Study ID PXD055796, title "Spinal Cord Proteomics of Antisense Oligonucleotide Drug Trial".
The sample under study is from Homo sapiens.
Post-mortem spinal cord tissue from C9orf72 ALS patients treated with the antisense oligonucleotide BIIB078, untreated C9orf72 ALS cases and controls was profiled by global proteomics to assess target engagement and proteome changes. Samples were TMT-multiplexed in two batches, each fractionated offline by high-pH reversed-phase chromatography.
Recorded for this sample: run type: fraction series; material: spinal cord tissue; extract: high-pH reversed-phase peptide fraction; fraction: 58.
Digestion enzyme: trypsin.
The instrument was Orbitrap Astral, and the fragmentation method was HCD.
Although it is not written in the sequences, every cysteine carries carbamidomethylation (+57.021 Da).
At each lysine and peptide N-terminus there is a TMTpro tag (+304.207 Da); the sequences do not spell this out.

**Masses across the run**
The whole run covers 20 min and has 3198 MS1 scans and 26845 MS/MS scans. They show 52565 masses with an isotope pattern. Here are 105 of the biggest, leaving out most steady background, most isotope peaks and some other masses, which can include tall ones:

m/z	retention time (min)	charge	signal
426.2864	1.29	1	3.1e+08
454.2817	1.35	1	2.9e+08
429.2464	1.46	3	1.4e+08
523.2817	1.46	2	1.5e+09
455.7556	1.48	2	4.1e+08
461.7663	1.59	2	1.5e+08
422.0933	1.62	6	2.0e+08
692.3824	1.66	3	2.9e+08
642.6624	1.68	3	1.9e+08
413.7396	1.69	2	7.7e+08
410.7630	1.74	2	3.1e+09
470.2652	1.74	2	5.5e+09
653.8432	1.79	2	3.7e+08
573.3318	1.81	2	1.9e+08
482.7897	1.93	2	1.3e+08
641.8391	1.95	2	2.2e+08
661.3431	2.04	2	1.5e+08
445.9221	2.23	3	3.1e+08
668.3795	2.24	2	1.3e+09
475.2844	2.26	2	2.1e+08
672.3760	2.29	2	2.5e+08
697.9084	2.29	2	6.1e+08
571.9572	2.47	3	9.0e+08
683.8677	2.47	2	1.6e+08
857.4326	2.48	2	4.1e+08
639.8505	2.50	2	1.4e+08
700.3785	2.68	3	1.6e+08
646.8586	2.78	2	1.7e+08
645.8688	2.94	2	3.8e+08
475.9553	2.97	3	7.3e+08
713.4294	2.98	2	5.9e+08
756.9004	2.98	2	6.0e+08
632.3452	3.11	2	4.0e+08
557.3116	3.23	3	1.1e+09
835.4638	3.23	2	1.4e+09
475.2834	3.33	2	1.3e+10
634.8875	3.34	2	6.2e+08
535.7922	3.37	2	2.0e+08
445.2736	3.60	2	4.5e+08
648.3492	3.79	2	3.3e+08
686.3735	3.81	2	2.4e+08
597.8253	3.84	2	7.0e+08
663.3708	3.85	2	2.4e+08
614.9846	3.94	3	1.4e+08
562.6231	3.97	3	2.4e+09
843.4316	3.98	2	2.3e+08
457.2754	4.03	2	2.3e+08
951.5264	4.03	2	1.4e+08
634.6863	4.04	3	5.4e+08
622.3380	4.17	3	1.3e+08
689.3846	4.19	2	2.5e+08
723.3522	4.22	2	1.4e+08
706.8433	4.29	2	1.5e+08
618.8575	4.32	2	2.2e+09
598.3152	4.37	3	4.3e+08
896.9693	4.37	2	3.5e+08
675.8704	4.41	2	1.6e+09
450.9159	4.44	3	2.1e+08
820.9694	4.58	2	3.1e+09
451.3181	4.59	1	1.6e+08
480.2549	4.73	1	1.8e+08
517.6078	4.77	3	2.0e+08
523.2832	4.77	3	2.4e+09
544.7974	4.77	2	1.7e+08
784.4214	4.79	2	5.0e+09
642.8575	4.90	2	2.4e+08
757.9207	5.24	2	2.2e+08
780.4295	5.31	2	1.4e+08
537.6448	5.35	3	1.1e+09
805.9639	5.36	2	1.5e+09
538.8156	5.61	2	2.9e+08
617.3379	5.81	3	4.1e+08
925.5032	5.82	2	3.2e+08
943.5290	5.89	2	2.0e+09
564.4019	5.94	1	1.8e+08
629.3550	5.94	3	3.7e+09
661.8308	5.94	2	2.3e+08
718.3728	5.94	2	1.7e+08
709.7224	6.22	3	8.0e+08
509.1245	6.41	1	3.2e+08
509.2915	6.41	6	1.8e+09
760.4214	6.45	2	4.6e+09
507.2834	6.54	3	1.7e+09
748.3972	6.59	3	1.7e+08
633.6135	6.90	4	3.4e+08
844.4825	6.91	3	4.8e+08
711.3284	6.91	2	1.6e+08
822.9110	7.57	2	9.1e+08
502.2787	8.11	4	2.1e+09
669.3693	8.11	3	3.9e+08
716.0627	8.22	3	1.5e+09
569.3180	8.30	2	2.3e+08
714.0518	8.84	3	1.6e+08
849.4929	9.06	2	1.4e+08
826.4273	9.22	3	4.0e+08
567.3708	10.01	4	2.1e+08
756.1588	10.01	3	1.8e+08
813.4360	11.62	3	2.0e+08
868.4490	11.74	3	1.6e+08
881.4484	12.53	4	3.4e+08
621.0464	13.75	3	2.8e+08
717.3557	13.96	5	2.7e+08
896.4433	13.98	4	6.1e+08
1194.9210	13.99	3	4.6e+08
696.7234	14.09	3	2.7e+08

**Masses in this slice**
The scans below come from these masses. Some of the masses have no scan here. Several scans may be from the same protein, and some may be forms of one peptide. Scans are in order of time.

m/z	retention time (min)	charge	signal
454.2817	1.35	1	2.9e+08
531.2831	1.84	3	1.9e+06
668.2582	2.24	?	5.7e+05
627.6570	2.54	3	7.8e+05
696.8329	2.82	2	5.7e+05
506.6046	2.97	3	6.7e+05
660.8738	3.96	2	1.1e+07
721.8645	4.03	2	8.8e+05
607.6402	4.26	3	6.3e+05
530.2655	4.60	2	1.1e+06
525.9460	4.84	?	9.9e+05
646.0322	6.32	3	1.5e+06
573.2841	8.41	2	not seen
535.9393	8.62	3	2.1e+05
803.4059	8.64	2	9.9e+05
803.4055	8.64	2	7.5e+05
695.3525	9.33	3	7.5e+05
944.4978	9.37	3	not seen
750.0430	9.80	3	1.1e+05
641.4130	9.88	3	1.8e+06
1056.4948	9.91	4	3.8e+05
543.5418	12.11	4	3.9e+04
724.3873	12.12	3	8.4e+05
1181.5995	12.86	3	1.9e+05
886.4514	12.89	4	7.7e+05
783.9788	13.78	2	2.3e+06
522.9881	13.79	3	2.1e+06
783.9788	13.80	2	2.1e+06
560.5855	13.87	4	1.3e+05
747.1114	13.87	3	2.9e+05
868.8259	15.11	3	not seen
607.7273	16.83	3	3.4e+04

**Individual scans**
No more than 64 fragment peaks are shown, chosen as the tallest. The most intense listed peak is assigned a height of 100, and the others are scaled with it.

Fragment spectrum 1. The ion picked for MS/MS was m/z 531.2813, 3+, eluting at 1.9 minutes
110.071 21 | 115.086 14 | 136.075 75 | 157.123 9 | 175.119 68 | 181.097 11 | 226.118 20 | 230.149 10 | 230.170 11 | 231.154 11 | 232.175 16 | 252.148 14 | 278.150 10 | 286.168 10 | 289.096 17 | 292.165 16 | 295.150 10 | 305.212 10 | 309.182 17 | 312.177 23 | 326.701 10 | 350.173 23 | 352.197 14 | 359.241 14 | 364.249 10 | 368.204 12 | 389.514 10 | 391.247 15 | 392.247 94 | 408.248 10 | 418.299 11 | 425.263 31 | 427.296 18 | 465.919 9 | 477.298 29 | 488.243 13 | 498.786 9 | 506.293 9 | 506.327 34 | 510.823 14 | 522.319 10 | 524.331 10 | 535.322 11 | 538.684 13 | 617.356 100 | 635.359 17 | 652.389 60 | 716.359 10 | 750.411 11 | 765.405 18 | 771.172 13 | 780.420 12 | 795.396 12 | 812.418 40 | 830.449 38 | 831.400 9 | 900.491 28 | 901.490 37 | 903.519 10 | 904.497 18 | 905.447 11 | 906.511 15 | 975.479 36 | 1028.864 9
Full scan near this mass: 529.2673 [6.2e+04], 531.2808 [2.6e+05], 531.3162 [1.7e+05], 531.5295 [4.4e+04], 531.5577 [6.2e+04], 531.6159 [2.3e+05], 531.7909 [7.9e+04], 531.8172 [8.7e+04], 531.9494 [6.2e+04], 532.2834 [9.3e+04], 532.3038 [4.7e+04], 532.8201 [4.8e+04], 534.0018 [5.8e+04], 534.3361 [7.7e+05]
Assignment: SPQYCQVIHR [almost certain]
What each peak is: 110.071 (imm H) | 136.075 (imm Y) | 175.119 (y1) | 226.118 (PQ internal) | 289.096 (CQ internal) | 295.150 (y2-NH3) | 305.212 (intact tag) | 312.177 (y2) | 326.701 (y5++) | 364.249 (a1) | 392.247 (b1) | 425.263 (y3) | 488.243 (y7++) | 524.331 (y4) | 617.356 (b3) | 635.359 (y5-NH3) | 652.389 (y5) | 780.420 (b4) | 795.396 (y6-NH3) | 812.418 (y6) | 975.479 (y7)

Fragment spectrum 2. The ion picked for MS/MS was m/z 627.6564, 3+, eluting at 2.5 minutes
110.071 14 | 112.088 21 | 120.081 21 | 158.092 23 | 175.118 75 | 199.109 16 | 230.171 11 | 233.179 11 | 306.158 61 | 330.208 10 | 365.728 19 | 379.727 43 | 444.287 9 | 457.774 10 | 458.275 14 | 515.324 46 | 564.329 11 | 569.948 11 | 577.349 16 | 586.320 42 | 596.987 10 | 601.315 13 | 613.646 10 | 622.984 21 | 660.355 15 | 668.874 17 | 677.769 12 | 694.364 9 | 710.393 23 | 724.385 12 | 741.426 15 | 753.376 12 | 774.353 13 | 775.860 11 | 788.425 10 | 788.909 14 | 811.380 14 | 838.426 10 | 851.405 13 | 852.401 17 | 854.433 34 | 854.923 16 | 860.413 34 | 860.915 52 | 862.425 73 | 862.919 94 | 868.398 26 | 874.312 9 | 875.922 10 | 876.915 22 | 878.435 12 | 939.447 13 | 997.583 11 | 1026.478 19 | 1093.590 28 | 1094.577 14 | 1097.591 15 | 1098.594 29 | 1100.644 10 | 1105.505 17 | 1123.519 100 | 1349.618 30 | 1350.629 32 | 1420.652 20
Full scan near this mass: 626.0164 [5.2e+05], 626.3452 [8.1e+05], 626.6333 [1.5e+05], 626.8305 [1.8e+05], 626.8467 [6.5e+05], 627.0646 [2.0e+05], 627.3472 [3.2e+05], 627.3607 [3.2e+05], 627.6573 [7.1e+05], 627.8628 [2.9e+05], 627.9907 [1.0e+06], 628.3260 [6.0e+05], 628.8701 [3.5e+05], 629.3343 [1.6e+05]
Assignment: RAPEPSAGTFQEMR [almost certain]
What each peak is: 112.088 (imm R-NH3) | 120.081 (imm F) | 158.092 (y1-NH3) | 175.118 (y1) | 306.158 (y2) | 379.727 (b4++) | 515.324 (b2-NH3) | 586.320 (b9++) | 741.426 (b4-NH3) | 811.380 (y6) | 868.398 (y7) | 939.447 (y8) | 1026.478 (y9) | 1105.505 (y10-H2O) | 1123.519 (y10) | 1349.618 (y12) | 1350.629 (y12 iso1) | 1420.652 (y13)

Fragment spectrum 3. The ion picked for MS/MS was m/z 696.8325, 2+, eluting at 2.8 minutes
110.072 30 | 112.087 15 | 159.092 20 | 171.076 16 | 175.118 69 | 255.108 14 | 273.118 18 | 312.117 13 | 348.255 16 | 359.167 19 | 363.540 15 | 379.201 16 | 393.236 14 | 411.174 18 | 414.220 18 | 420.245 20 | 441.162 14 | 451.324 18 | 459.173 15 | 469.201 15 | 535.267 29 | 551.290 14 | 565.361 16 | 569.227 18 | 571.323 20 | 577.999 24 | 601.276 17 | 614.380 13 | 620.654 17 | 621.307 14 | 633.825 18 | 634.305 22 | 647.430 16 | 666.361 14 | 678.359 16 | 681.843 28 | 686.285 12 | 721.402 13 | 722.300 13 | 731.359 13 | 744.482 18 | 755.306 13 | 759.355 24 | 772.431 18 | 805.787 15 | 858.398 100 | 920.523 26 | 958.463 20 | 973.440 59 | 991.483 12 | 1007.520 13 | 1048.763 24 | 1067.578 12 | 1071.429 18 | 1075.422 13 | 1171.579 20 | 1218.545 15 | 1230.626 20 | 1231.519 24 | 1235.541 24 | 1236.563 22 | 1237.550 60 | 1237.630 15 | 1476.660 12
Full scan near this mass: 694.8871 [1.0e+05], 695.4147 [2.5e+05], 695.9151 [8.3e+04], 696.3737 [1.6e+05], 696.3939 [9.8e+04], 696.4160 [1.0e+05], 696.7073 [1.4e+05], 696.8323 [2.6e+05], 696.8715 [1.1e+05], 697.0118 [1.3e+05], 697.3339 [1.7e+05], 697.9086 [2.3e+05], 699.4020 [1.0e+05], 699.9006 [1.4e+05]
Assignment: DDSHWWSR [highly likely]
What each peak is: 110.072 (imm H) | 112.087 (imm R-NH3) | 159.092 (imm W) | 175.118 (y1) | 411.174 (SHW internal) | 420.245 (b1) | 535.267 (b2) | 634.305 (y4) | 731.359 (a4) | 759.355 (b4) | 858.398 (y6) | 973.440 (y7) | 1218.545 (b7)

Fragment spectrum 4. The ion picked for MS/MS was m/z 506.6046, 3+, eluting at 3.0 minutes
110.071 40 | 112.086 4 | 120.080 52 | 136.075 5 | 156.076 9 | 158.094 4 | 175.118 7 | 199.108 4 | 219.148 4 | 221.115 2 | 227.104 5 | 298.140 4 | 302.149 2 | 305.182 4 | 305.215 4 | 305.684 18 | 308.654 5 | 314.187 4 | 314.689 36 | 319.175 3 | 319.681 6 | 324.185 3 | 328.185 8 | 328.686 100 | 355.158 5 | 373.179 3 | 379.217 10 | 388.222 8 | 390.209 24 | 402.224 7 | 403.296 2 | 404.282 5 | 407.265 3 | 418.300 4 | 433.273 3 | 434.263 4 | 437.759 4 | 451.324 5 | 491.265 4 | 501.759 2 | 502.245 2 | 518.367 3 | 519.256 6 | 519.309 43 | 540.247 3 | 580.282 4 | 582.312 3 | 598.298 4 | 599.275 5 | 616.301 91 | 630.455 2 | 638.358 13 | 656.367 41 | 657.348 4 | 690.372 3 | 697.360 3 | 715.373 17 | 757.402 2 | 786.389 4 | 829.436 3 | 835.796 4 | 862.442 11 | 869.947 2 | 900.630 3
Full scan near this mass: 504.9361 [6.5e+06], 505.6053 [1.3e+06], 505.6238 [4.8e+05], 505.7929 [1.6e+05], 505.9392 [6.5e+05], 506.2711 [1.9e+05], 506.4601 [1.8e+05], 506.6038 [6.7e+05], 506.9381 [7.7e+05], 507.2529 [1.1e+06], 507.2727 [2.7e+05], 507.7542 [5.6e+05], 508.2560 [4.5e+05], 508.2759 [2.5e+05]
Assignment: VN[+0.9840]HFVPEAGSR [almost certain]
What each peak is: 110.071 (imm H) | 112.086 (imm R-NH3) | 120.080 (imm F) | 158.094 (y1-NH3) | 175.118 (y1) | 199.108 (PE-CO internal) | 227.104 (PE internal) | 298.140 (PEA internal) | 302.149 (y3-NH3) | 305.215 (intact tag) | 308.654 (y6++) | 319.175 (y3) | 319.681 (b3-H2O++) | 328.686 (b3++) | 355.158 (PEAG internal) | 373.179 (y4-NH3) | 390.209 (y4) | 402.224 (b4++) | 404.282 (b1) | 519.256 (y5) | 519.309 (b2) | 598.298 (y6-H2O) | 599.275 (y6-NH3) | 616.301 (y6) | 638.358 (b3-H2O) | 656.367 (b3) | 697.360 (y7-H2O) | 715.373 (y7) | 862.442 (y8)

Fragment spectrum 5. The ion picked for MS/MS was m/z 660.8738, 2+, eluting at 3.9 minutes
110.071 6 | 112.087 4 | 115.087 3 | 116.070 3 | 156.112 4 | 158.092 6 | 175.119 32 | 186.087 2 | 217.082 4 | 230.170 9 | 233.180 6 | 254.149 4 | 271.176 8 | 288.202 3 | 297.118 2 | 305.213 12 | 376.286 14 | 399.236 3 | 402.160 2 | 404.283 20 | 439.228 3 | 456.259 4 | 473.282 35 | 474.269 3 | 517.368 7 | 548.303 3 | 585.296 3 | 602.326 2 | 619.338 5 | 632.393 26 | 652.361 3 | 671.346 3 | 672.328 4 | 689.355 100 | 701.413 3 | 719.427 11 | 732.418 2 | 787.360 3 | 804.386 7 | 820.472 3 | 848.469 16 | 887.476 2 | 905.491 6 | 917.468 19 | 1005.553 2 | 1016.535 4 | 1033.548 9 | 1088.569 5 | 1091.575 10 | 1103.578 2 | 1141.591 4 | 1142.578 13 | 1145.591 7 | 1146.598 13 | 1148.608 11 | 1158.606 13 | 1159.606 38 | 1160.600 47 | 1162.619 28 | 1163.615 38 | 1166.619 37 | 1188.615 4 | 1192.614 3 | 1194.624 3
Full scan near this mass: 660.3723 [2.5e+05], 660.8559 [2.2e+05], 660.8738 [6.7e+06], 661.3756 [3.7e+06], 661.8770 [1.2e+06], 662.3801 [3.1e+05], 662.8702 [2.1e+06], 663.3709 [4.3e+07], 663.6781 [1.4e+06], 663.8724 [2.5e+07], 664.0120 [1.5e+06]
Assignment: VLDSEGQLR [almost certain]
What each peak is: 112.087 (imm R-NH3) | 158.092 (y1-NH3) | 175.119 (y1) | 186.087 (GQ internal) | 217.082 (SE internal) | 271.176 (y2-NH3) | 288.202 (y2) | 305.213 (intact tag) | 376.286 (a1) | 399.236 (y3-NH3) | 402.160 (SEGQ internal) | 404.283 (b1) | 456.259 (y4-NH3) | 473.282 (y4) | 517.368 (b2) | 585.296 (y5-NH3) | 602.326 (y5) | 632.393 (b3) | 652.361 (prec-NH3++) | 671.346 (y6-H2O) | 672.328 (y6-NH3) | 689.355 (y6) | 701.413 (b4-H2O) | 719.427 (b4) | 787.360 (y7-NH3) | 804.386 (y7) | 820.472 (a5) | 848.469 (b5) | 887.476 (b6-H2O) | 905.491 (b6) | 917.468 (y8) | 1005.553 (a7) | 1033.548 (b7)

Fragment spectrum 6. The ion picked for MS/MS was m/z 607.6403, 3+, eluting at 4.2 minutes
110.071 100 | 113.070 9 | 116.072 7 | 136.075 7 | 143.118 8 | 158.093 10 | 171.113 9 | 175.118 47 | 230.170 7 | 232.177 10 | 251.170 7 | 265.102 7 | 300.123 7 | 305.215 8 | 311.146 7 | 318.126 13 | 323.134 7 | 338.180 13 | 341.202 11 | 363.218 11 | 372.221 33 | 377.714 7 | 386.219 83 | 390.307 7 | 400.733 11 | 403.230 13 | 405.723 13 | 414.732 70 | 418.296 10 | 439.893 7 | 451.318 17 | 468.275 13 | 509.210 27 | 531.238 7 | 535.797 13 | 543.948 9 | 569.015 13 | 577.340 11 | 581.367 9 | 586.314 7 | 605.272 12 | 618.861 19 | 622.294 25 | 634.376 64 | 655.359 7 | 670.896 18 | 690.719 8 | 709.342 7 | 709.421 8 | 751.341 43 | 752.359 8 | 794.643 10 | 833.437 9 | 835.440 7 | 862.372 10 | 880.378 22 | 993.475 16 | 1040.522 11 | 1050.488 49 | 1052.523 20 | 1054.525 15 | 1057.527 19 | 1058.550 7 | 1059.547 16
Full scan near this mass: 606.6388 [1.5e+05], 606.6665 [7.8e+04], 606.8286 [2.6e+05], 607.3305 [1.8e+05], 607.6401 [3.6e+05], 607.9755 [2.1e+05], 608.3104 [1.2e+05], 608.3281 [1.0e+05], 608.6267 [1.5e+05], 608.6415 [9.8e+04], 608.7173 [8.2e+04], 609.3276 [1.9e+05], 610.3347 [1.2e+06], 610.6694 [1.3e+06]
Assignment: LTDHGLEEISSCR [almost certain]
What each peak is: 110.071 (imm H) | 143.118 (GL-CO internal) | 158.093 (y1-NH3) | 171.113 (GL internal) | 175.118 (y1) | 305.215 (intact tag) | 318.126 (y2-NH3) | 386.219 (b4++) | 390.307 (a1) | 405.723 (b5-H2O++) | 414.732 (b5++) | 418.296 (b1) | 509.210 (y4) | 535.797 (b7++) | 605.272 (y5-NH3) | 622.294 (y5) | 634.376 (b3) | 751.341 (y6) | 862.372 (y7-H2O) | 880.378 (y7) | 993.475 (y8) | 1050.488 (y9)

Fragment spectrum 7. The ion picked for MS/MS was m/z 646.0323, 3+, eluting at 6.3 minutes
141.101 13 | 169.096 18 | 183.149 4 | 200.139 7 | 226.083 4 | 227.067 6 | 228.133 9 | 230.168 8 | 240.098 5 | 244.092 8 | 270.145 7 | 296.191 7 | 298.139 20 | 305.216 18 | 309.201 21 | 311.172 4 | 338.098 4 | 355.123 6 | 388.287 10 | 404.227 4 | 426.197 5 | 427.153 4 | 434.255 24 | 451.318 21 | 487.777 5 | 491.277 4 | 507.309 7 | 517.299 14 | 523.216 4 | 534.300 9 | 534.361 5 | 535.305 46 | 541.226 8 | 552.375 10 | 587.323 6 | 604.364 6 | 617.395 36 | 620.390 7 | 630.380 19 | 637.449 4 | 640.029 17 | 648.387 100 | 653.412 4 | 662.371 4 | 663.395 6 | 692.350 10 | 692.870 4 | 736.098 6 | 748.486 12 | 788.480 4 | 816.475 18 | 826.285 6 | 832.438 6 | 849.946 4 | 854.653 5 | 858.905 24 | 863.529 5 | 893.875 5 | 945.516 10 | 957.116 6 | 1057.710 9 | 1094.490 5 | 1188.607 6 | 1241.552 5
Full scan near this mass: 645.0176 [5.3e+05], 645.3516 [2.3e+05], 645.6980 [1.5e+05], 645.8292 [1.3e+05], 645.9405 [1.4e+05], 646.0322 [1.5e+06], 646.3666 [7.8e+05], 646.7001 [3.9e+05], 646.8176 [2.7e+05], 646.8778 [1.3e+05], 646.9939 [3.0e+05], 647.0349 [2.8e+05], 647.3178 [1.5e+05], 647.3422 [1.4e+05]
Assignment: ETLPAEQDLT[-18.0106]TK [about even]; ETLPAEQDLTT[-18.0106]K [less likely]
What each peak is (best match): 141.101 (PA-CO internal) | 169.096 (PA internal) | 244.092 (QD internal) | 298.139 (PAE internal) | 305.216 (intact tag) | 309.201 (y3-H2O++) | 426.197 (PAEQ internal) | 434.255 (b1) | 451.318 (y1) | 487.777 (y6-NH3++) | 507.309 (a2) | 517.299 (b2-H2O) | 534.361 (y2-H2O) | 535.305 (b2) | 541.226 (PAEQD internal) | 587.323 (y8-H2O++) | 617.395 (y3-H2O) | 620.390 (a3) | 630.380 (b3-H2O) | 640.029 (prec-H2O+++) | 648.387 (b3) | 748.486 (y4) | 788.480 (a5) | 816.475 (b5) | 945.516 (b6) | 1188.607 (b8)

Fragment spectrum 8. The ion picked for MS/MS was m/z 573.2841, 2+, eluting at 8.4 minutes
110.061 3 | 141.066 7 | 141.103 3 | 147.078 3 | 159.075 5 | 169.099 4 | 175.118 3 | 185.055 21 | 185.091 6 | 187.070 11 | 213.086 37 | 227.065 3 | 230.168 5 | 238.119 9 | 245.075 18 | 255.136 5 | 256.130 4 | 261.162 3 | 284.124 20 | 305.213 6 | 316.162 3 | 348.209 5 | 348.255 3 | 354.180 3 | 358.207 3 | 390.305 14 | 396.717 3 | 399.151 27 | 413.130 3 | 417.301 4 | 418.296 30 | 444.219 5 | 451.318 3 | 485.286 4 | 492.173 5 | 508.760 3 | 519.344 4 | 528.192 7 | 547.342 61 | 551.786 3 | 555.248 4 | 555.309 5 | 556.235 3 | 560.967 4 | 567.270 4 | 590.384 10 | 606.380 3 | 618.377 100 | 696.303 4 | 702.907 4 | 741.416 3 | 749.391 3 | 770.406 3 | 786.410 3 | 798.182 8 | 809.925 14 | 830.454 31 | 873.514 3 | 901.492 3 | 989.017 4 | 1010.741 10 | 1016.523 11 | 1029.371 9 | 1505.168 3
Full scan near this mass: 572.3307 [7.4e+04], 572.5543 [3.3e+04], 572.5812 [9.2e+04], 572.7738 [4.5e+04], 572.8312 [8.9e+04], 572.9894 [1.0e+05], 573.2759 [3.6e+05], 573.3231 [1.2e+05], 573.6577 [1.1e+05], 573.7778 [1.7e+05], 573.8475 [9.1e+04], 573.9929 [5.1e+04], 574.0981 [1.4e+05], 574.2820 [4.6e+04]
Assignment: no reliable match

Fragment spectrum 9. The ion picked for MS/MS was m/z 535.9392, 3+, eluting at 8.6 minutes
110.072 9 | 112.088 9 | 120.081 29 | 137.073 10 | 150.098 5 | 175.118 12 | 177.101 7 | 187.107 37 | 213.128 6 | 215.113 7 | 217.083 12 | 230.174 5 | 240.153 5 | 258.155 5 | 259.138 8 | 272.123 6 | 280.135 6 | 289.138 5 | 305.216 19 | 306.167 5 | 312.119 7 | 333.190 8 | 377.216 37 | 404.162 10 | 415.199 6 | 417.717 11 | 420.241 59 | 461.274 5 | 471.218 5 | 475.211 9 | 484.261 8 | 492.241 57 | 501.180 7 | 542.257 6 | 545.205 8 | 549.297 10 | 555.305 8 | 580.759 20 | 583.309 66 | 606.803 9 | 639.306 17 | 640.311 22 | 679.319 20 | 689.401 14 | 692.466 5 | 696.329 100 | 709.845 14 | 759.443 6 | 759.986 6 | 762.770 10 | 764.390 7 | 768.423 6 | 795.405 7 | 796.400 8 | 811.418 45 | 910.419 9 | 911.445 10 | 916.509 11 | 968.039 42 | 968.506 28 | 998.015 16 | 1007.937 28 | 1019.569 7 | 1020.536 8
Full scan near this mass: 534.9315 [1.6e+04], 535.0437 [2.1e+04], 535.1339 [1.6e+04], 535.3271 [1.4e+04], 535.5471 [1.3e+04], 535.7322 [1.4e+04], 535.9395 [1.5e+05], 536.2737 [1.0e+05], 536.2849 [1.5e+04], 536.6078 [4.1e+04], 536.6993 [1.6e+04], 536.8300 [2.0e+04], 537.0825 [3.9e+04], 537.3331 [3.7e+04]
Assignment: DYLDVGFDTTR [almost certain]
What each peak is: 112.088 (imm R-NH3) | 120.081 (imm F) | 175.118 (y1) | 217.083 (DT internal) | 258.155 (y2-H2O) | 259.138 (y2-NH3) | 272.123 (DVG internal) | 305.216 (intact tag) | 377.216 (y3) | 420.241 (b1) | 475.211 (y4-NH3) | 492.241 (y4) | 555.305 (a2) | 583.309 (b2) | 639.306 (y5) | 696.329 (y6) | 795.405 (y7) | 811.418 (b4) | 910.419 (y8)

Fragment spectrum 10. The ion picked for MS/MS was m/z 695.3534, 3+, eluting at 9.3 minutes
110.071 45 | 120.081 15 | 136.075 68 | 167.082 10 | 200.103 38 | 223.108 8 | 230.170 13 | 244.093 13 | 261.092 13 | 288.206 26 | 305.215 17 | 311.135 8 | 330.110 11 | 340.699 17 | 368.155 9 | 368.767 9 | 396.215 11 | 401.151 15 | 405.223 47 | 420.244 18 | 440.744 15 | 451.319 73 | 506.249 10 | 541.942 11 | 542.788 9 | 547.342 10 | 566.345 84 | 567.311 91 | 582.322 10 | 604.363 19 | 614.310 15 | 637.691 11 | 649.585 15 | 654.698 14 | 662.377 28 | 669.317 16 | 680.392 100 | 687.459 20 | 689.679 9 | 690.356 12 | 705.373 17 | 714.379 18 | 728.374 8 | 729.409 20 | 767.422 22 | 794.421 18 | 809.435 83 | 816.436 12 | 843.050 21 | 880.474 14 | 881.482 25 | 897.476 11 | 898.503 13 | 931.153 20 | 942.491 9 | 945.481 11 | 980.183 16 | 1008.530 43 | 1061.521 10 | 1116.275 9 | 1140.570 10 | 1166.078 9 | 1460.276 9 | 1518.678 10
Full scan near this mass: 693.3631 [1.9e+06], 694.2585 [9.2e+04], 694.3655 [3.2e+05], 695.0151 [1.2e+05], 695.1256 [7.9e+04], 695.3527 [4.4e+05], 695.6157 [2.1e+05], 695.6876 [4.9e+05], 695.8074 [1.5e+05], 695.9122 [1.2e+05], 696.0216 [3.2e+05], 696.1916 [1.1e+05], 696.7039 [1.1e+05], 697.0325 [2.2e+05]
Assignment: DFIEAQMESYDK [almost certain]
What each peak is: 120.081 (imm F) | 136.075 (imm Y) | 200.103 (AQ internal) | 305.215 (intact tag) | 420.244 (b1) | 451.319 (y1) | 566.345 (y2) | 567.311 (b2) | 662.377 (b3-H2O) | 680.392 (b3) | 689.679 (prec-NH3+++) | 729.409 (y3) | 809.435 (b4) | 816.436 (y4) | 880.474 (b5) | 945.481 (y5) | 1008.530 (b6)

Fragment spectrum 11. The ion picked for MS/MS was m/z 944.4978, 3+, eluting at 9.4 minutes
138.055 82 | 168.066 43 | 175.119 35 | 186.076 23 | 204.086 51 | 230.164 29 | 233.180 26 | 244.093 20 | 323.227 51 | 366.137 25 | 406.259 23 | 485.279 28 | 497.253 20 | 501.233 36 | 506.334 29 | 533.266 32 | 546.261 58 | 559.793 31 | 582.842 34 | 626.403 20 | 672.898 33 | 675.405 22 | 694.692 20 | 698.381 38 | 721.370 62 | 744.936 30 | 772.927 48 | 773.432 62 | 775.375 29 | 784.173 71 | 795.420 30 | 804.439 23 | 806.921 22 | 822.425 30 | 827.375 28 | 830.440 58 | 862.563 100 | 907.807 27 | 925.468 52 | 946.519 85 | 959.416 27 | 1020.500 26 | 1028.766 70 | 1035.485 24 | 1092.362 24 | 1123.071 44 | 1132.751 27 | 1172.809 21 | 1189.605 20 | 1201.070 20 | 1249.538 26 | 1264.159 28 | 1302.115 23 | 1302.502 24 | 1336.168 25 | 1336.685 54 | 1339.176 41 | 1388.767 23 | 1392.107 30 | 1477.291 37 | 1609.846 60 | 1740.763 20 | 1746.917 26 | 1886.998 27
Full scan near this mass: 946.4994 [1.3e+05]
Assignment: QLEAAEPEDAELTFGSGRPQLLR [highly likely]
What each peak is: 175.119 (y1) | 626.403 (y5) | 672.898 (y12++) | 675.405 (b3) | 772.927 (y14++) | 773.432 (y14++ iso1) | 830.440 (y15++) | 946.519 (b6) | 1264.159 (b21-NH3++)

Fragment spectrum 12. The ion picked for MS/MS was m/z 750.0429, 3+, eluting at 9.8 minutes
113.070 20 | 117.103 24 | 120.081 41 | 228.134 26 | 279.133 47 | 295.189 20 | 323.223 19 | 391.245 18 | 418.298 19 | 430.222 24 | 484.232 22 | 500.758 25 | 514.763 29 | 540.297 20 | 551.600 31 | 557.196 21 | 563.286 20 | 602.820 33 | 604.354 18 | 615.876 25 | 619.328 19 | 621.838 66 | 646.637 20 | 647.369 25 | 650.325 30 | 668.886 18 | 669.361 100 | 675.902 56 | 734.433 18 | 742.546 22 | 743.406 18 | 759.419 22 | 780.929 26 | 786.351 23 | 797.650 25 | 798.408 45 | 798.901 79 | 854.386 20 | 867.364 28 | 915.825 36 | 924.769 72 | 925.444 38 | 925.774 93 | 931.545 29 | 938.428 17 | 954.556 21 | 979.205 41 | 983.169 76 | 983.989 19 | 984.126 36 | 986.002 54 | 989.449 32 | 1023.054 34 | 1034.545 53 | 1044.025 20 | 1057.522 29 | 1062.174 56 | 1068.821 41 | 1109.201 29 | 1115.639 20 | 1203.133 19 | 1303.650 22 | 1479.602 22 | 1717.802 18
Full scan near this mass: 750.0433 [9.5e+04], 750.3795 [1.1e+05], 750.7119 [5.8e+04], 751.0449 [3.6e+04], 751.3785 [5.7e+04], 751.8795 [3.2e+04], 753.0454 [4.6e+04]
Assignment: SSNNPHSPIVEEFQVPY [about even]
What each peak is: 120.081 (imm F) | 279.133 (y2) | 514.763 (b7++) | 563.286 (b8++) | 669.361 (b10++) | 798.408 (b12++)

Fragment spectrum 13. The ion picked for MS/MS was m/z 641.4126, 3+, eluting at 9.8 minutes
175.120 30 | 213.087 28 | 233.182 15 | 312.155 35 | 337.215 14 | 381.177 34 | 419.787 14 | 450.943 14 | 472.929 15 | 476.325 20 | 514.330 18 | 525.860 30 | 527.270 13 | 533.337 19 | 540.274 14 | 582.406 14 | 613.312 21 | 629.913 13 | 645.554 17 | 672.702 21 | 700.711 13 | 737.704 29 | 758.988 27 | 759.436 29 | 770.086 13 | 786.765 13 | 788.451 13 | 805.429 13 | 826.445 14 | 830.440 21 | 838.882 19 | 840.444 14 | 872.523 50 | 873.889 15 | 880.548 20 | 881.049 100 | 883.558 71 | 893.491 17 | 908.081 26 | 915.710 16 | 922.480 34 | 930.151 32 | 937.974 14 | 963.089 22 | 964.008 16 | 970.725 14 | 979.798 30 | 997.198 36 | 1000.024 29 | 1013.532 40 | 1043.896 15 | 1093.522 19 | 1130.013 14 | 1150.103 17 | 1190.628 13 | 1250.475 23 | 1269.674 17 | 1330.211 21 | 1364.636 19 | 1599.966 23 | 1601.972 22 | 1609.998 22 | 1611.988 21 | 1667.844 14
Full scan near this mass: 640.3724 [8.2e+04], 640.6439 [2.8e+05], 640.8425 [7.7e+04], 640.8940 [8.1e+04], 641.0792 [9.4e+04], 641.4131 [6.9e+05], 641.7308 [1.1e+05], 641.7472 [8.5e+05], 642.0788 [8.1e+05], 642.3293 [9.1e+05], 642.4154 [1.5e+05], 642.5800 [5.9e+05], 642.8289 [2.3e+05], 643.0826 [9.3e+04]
Assignment: TKLVLPSLISSR [highly likely]
What each peak is: 175.120 (y1) | 419.787 (b2++) | 476.325 (b3++) | 525.860 (b4++) | 582.406 (b5++) | 758.988 (y11++) | 759.436 (y7) | 872.523 (y8)

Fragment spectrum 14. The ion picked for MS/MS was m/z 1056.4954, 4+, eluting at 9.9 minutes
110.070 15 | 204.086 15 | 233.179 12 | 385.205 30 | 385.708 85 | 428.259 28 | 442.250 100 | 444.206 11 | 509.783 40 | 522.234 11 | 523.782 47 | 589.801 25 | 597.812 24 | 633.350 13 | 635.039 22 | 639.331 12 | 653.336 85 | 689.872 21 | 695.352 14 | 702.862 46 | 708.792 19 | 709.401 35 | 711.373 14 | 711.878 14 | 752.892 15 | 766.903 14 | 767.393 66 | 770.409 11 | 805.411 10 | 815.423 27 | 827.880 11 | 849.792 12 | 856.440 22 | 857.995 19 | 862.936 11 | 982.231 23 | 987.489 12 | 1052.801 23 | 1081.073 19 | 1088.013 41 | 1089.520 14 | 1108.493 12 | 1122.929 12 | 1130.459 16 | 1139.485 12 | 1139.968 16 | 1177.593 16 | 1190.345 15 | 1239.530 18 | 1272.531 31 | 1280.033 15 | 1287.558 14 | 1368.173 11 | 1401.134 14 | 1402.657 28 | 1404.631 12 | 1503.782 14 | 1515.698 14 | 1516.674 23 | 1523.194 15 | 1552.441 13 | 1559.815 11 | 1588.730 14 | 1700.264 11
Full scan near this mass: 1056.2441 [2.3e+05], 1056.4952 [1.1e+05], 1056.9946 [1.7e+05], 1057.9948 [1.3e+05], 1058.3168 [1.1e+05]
Assignment: QEAHLYMQVQIVAEDQFCGHQGNDMYDEEK with an M+2 precursor [highly likely]
What each peak is: 110.070 (imm H) | 385.708 (b4++) | 442.250 (b5++) | 522.234 (YMQV internal) | 523.782 (b6++) | 633.350 (b3) | 653.336 (b8++) | 702.862 (b9++) | 709.401 (y3) | 766.903 (b10++) | 770.409 (b4) | 987.489 (y5) | 1130.459 (y16-NH3++) | 1177.593 (b7) | 1280.033 (y19-NH3++) | 1404.631 (y9)

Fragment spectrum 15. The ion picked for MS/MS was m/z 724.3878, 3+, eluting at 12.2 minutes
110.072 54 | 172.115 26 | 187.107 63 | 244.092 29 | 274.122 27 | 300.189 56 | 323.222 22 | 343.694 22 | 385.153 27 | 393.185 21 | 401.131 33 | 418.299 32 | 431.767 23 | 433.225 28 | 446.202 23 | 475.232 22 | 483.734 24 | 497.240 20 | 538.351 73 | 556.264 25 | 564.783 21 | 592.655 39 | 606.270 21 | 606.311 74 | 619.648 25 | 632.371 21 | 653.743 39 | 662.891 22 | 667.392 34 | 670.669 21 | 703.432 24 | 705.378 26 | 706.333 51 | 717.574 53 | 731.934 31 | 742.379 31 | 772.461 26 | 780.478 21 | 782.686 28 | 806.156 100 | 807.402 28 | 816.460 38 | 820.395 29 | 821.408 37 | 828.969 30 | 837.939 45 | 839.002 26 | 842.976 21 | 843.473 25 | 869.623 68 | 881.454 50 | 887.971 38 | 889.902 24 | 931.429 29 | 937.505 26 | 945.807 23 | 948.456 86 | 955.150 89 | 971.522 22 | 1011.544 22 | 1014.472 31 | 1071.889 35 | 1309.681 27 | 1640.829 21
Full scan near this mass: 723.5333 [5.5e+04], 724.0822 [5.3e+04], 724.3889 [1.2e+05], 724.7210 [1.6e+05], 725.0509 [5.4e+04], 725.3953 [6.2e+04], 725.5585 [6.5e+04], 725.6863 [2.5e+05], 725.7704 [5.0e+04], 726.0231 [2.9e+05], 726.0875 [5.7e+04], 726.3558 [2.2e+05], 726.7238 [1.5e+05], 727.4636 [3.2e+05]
Assignment: GEDVDQLVACIESK [almost certain]
What each peak is: 538.351 (y2) | 606.311 (b3) | 667.392 (y3) | 705.378 (b4) | 780.478 (y4) | 820.395 (b5) | 931.429 (b6-NH3) | 948.456 (b6) | 1011.544 (y6)

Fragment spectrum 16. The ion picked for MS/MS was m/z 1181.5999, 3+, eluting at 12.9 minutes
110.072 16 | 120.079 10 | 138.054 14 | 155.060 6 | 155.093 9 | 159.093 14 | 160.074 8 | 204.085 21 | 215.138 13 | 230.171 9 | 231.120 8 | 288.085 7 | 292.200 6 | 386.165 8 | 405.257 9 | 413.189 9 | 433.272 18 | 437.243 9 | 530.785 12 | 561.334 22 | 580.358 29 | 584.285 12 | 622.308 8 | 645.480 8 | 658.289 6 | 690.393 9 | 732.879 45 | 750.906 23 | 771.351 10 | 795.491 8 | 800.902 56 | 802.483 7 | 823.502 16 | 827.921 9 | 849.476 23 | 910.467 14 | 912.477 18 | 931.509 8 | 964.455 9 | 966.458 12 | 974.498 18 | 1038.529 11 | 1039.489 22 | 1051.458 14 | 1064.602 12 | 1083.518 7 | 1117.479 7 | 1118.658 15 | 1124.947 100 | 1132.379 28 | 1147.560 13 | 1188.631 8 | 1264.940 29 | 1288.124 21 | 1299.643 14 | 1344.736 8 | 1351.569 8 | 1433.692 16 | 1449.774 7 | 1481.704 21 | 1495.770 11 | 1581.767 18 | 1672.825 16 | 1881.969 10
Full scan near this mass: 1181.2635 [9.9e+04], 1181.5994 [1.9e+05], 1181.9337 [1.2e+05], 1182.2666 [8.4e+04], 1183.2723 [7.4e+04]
Assignment: QQQLEQEQ[+0.9840]FHAFEEMIRNQELEK with an M+1 precursor [less likely]; QQQLEQEQFHAFEEMIRN[+0.9840]QELEK with an M+1 precursor [less likely]; QQQLEQEQFHAFEEMIRNQELEK with an M+2 precursor [less likely]; QQQLEQEQFHAFEEMIRNQ[+0.9840]ELEK with an M+1 precursor [less likely]
What each peak is (best match): 110.072 (imm H) | 120.079 (imm F) | 433.272 (b1) | 561.334 (b2) | 580.358 (y2) | 802.483 (b4) | 827.921 (b11-H2O++) | 910.467 (b12++) | 931.509 (b5) | 966.458 (b13-NH3++) | 1039.489 (b14++) | 1064.602 (y6) | 1188.631 (b7) | 1288.124 (b18-NH3++) | 1299.643 (b8-H2O) | 1481.704 (b21++) | 1672.825 (b11)

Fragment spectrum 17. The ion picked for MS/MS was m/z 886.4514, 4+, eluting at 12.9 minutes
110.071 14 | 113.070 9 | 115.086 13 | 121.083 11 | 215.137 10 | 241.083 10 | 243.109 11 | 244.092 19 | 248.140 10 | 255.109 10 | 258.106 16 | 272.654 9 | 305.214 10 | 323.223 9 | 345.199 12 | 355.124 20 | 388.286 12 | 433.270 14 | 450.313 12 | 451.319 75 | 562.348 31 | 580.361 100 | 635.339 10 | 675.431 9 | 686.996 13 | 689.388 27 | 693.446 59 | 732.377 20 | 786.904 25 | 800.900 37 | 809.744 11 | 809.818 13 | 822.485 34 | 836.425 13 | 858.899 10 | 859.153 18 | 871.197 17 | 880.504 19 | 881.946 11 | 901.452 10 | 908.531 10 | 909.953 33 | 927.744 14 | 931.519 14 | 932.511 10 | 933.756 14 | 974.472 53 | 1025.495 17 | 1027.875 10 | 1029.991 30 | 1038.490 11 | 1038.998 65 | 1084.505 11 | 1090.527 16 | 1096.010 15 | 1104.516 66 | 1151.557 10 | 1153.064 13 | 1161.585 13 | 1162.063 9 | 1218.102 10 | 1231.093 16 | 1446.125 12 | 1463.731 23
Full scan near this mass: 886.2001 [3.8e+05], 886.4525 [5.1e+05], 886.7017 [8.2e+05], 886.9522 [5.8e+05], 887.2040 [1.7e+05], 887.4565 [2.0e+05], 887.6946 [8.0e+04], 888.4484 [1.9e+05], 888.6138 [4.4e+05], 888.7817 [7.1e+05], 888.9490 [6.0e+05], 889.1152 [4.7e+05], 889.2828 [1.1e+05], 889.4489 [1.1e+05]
Assignment: QQQLEQEQFHAFEEMIRN[+0.9840]QELEK with an M+1 precursor [more likely than not]; QQQLEQEQFHAFEEMIRNQ[+0.9840]ELEK with an M+1 precursor [less likely]
What each peak is (best match): 110.071 (imm H) | 244.092 (N[+0.9840]Q internal) | 258.106 (EQ internal) | 305.214 (intact tag) | 433.270 (b1) | 451.319 (y1) | 562.348 (y2-H2O) | 580.361 (y2) | 675.431 (y3-H2O) | 689.388 (b3) | 693.446 (y3) | 800.900 (b10++) | 822.485 (y4) | 836.425 (b11++) | 881.946 (prec-NH3++++) | 901.452 (b12-NH3++) | 909.953 (b12++) | 931.519 (b5) | 974.472 (b13++) | 1029.991 (b14-H2O++) | 1038.998 (b14++) | 1096.010 (b15-NH3++) | 1104.516 (b15++) | 1463.731 (b9)

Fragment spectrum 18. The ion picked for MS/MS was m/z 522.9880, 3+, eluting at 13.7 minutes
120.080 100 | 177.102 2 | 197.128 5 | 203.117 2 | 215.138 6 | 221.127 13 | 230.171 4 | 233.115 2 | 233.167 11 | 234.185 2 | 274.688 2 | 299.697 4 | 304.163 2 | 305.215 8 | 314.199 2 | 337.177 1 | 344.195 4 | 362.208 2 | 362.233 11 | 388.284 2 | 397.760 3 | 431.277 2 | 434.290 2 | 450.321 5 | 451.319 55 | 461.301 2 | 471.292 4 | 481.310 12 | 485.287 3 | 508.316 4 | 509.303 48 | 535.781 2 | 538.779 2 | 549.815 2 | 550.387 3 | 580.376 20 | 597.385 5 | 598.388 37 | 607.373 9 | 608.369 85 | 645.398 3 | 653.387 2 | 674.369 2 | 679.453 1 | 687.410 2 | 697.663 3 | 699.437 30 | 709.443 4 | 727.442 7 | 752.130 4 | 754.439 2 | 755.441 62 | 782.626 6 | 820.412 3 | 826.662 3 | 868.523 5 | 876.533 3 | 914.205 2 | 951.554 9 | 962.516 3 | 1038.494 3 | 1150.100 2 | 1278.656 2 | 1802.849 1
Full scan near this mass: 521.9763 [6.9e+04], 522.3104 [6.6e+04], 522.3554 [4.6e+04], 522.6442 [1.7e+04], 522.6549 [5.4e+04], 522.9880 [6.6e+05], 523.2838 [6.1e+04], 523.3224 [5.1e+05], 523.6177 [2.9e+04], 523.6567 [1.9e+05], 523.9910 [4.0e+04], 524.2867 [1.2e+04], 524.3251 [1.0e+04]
Assignment: GFVFITFK [almost certain]
What each peak is: 120.080 (imm F) | 197.128 (IT-H2O internal) | 215.138 (IT internal) | 299.697 (y2++) | 305.215 (intact tag) | 344.195 (FIT-H2O internal) | 362.208 (FIT internal) | 362.233 (b1) | 397.760 (y4-H2O++) | 434.290 (y1-NH3) | 451.319 (y1) | 471.292 (y5-H2O++) | 481.310 (a2) | 509.303 (b2) | 580.376 (a3) | 598.388 (y2) | 608.369 (b3) | 699.437 (y3) | 727.442 (a4) | 755.441 (b4) | 868.523 (b5) | 951.554 (b6-H2O)

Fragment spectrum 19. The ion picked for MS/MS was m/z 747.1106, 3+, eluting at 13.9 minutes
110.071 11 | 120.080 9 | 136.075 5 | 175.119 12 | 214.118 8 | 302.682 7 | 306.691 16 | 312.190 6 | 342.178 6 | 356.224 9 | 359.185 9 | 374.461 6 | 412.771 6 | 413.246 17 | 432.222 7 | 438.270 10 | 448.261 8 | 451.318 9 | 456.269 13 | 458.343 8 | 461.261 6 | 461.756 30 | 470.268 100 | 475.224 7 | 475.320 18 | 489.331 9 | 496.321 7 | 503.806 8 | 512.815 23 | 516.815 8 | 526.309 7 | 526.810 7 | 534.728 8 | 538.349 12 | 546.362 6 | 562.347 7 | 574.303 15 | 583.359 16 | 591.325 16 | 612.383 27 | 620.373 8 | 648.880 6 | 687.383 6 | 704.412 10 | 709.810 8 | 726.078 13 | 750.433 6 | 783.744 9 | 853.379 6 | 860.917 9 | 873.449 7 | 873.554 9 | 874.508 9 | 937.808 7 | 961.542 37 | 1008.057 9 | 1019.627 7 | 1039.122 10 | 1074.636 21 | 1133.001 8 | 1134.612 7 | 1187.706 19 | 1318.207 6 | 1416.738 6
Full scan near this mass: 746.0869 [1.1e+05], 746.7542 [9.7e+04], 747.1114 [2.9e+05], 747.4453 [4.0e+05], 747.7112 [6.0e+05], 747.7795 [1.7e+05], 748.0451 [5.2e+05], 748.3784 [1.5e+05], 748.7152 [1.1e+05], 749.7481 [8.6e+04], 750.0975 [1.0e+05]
Assignment: LGHVNNILISAVLPTAFR [almost certain]
What each peak is: 110.071 (imm H) | 120.080 (imm F) | 175.119 (y1) | 214.118 (VN internal) | 306.691 (b3++) | 312.190 (LPT internal) | 342.178 (NNI internal) | 356.224 (b4++) | 413.246 (b5++) | 461.261 (b6-H2O++) | 461.756 (b6-NH3++) | 470.268 (b6++) | 475.320 (b2) | 526.810 (b7++) | 574.303 (y5-NH3) | 583.359 (b8++) | 591.325 (y5) | 612.383 (b3) | 687.383 (y6-NH3) | 704.412 (y6) | 874.508 (y8) | 961.542 (y9) | 1074.636 (y10) | 1187.706 (y11)

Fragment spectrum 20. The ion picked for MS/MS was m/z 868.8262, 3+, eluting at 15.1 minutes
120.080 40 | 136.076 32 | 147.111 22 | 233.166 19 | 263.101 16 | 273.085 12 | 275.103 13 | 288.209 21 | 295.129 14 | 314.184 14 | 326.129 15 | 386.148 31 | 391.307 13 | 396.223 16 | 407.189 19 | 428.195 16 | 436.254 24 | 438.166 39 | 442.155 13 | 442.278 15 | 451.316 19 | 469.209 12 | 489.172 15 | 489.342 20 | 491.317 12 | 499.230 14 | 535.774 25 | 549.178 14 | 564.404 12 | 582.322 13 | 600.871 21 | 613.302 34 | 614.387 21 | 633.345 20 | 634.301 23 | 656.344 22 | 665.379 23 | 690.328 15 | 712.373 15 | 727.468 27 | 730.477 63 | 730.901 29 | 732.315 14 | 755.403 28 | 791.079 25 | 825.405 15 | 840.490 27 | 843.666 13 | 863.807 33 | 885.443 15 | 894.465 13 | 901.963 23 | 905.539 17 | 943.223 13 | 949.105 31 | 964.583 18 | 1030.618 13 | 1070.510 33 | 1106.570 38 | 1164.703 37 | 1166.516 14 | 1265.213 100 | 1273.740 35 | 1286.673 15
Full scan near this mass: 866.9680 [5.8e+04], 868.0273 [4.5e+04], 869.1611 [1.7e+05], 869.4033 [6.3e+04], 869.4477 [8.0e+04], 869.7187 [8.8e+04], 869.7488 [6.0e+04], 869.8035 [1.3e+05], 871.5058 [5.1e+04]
Assignment: IAQLFSISPCQISQIYK [highly likely]
What each peak is: 120.080 (imm F) | 136.076 (imm Y) | 451.316 (y1) | 489.342 (b2) | 614.387 (y2) | 712.373 (y9-NH3++) | 727.468 (y3) | 730.477 (b4) | 755.403 (y10-H2O++) | 964.583 (b6) | 1164.703 (b8)

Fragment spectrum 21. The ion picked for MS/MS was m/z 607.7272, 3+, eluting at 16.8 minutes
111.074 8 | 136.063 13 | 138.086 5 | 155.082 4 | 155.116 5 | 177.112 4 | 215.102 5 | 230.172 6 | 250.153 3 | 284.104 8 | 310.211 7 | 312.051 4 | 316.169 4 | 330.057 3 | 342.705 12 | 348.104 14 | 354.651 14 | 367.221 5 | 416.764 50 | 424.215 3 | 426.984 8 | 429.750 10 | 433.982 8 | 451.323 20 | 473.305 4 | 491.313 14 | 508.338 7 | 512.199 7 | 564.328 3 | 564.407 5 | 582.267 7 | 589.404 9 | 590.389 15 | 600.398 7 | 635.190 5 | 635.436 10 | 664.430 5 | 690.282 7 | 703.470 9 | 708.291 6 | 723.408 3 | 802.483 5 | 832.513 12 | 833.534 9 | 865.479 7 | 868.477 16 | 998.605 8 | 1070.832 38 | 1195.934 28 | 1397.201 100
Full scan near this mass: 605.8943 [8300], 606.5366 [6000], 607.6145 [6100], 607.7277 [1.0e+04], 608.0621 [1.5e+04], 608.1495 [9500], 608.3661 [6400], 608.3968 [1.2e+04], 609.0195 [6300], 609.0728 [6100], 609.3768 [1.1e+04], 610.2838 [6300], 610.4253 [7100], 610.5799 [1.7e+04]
Assignment: SVVLELLQALK [almost certain]
What each peak is: 451.323 (y1) | 473.305 (b2-H2O) | 491.313 (b2) | 564.407 (y2) | 590.389 (b3) | 635.436 (y3) | 703.470 (b4) | 832.513 (b5)

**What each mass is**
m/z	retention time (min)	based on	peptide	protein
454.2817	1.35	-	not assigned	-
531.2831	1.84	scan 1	SPQYCQVIHR	SELENBP1
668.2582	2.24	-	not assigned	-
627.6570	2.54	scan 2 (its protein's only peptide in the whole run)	RAPEPSAGTFQEMR	ARHGEF40 (rests on one peptide)
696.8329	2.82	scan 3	DDSHWWSR	AFG3L2
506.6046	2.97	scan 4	VN[+0.9840]HFVPEAGSR	COL6A3
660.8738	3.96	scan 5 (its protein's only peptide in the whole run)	VLDSEGQLR	EMILIN1 (rests on one peptide)
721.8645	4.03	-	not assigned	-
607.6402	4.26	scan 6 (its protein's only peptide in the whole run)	LTDHGLEEISSCR	STAMBP (rests on one peptide)
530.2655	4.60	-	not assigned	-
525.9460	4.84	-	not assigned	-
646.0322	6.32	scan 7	ETLPAEQDLT[-18.0106]TK (only a guess)	PSMA1, if the peptide is right
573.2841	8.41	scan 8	not assigned	-
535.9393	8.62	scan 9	DYLDVGFDTTR	COL6A3
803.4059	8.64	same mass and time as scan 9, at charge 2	DYLDVGFDTTR	COL6A3
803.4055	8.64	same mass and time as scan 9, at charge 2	DYLDVGFDTTR	COL6A3
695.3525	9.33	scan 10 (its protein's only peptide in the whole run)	DFIEAQMESYDK	KCNN2 (rests on one peptide)
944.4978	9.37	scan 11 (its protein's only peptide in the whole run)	QLEAAEPEDAELTFGSGRPQLLR	KANK4 (rests on one peptide)
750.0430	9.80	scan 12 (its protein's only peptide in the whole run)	SSNNPHSPIVEEFQVPY (only a guess)	C1S, if the peptide is right (rests on one peptide)
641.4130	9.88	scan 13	TKLVLPSLISSR	SELENBP1
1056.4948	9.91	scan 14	QEAHLYMQVQIVAEDQFCGHQGNDMYDEEK with an M+2 precursor	USP7
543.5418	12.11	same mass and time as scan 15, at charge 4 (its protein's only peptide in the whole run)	GEDVDQLVACIESK	PDXDC1 (rests on one peptide)
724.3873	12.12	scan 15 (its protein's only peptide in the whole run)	GEDVDQLVACIESK	PDXDC1 (rests on one peptide)
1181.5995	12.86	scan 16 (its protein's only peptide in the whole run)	QQQLEQEQ[+0.9840]FHAFEEMIRNQELEK with an M+1 precursor (only a guess)	STAMBP, if the peptide is right (rests on one peptide)
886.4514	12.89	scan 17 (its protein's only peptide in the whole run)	QQQLEQEQFHAFEEMIRN[+0.9840]QELEK with an M+1 precursor (uncertain)	STAMBP (rests on one peptide)
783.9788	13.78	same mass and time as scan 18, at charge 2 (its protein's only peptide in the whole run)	GFVFITFK	HNRNPAB (rests on one peptide)
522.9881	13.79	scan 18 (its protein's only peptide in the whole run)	GFVFITFK	HNRNPAB (rests on one peptide)
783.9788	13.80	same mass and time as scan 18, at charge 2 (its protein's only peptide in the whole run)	GFVFITFK	HNRNPAB (rests on one peptide)
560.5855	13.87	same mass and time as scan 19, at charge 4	LGHVNNILISAVLPTAFR	GDAP1
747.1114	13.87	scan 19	LGHVNNILISAVLPTAFR	GDAP1
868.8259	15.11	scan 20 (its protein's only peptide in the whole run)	IAQLFSISPCQISQIYK	TFCP2 (rests on one peptide)
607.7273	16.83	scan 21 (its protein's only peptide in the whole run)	SVVLELLQALK	UNC79 (rests on one peptide)

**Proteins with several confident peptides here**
- Scans 1 and 13: 2 peptides of Methanethiol oxidase (SELENBP1, Q13228). These scans cover residues 53-62 and 92-103 of its 472 residues.
- Scans 4 and 9: 2 peptides of Collagen alpha-3(VI) chain (COL6A3, P12111). These scans cover residues 1260-1270 and 1728-1738 of its 3177 residues.
- Scans 6 and 17: 2 peptides of STAM-binding protein (STAMBP, O95630). These scans cover residues 154-176 and 379-391 of its 424 residues. Scan 16 may belong here too.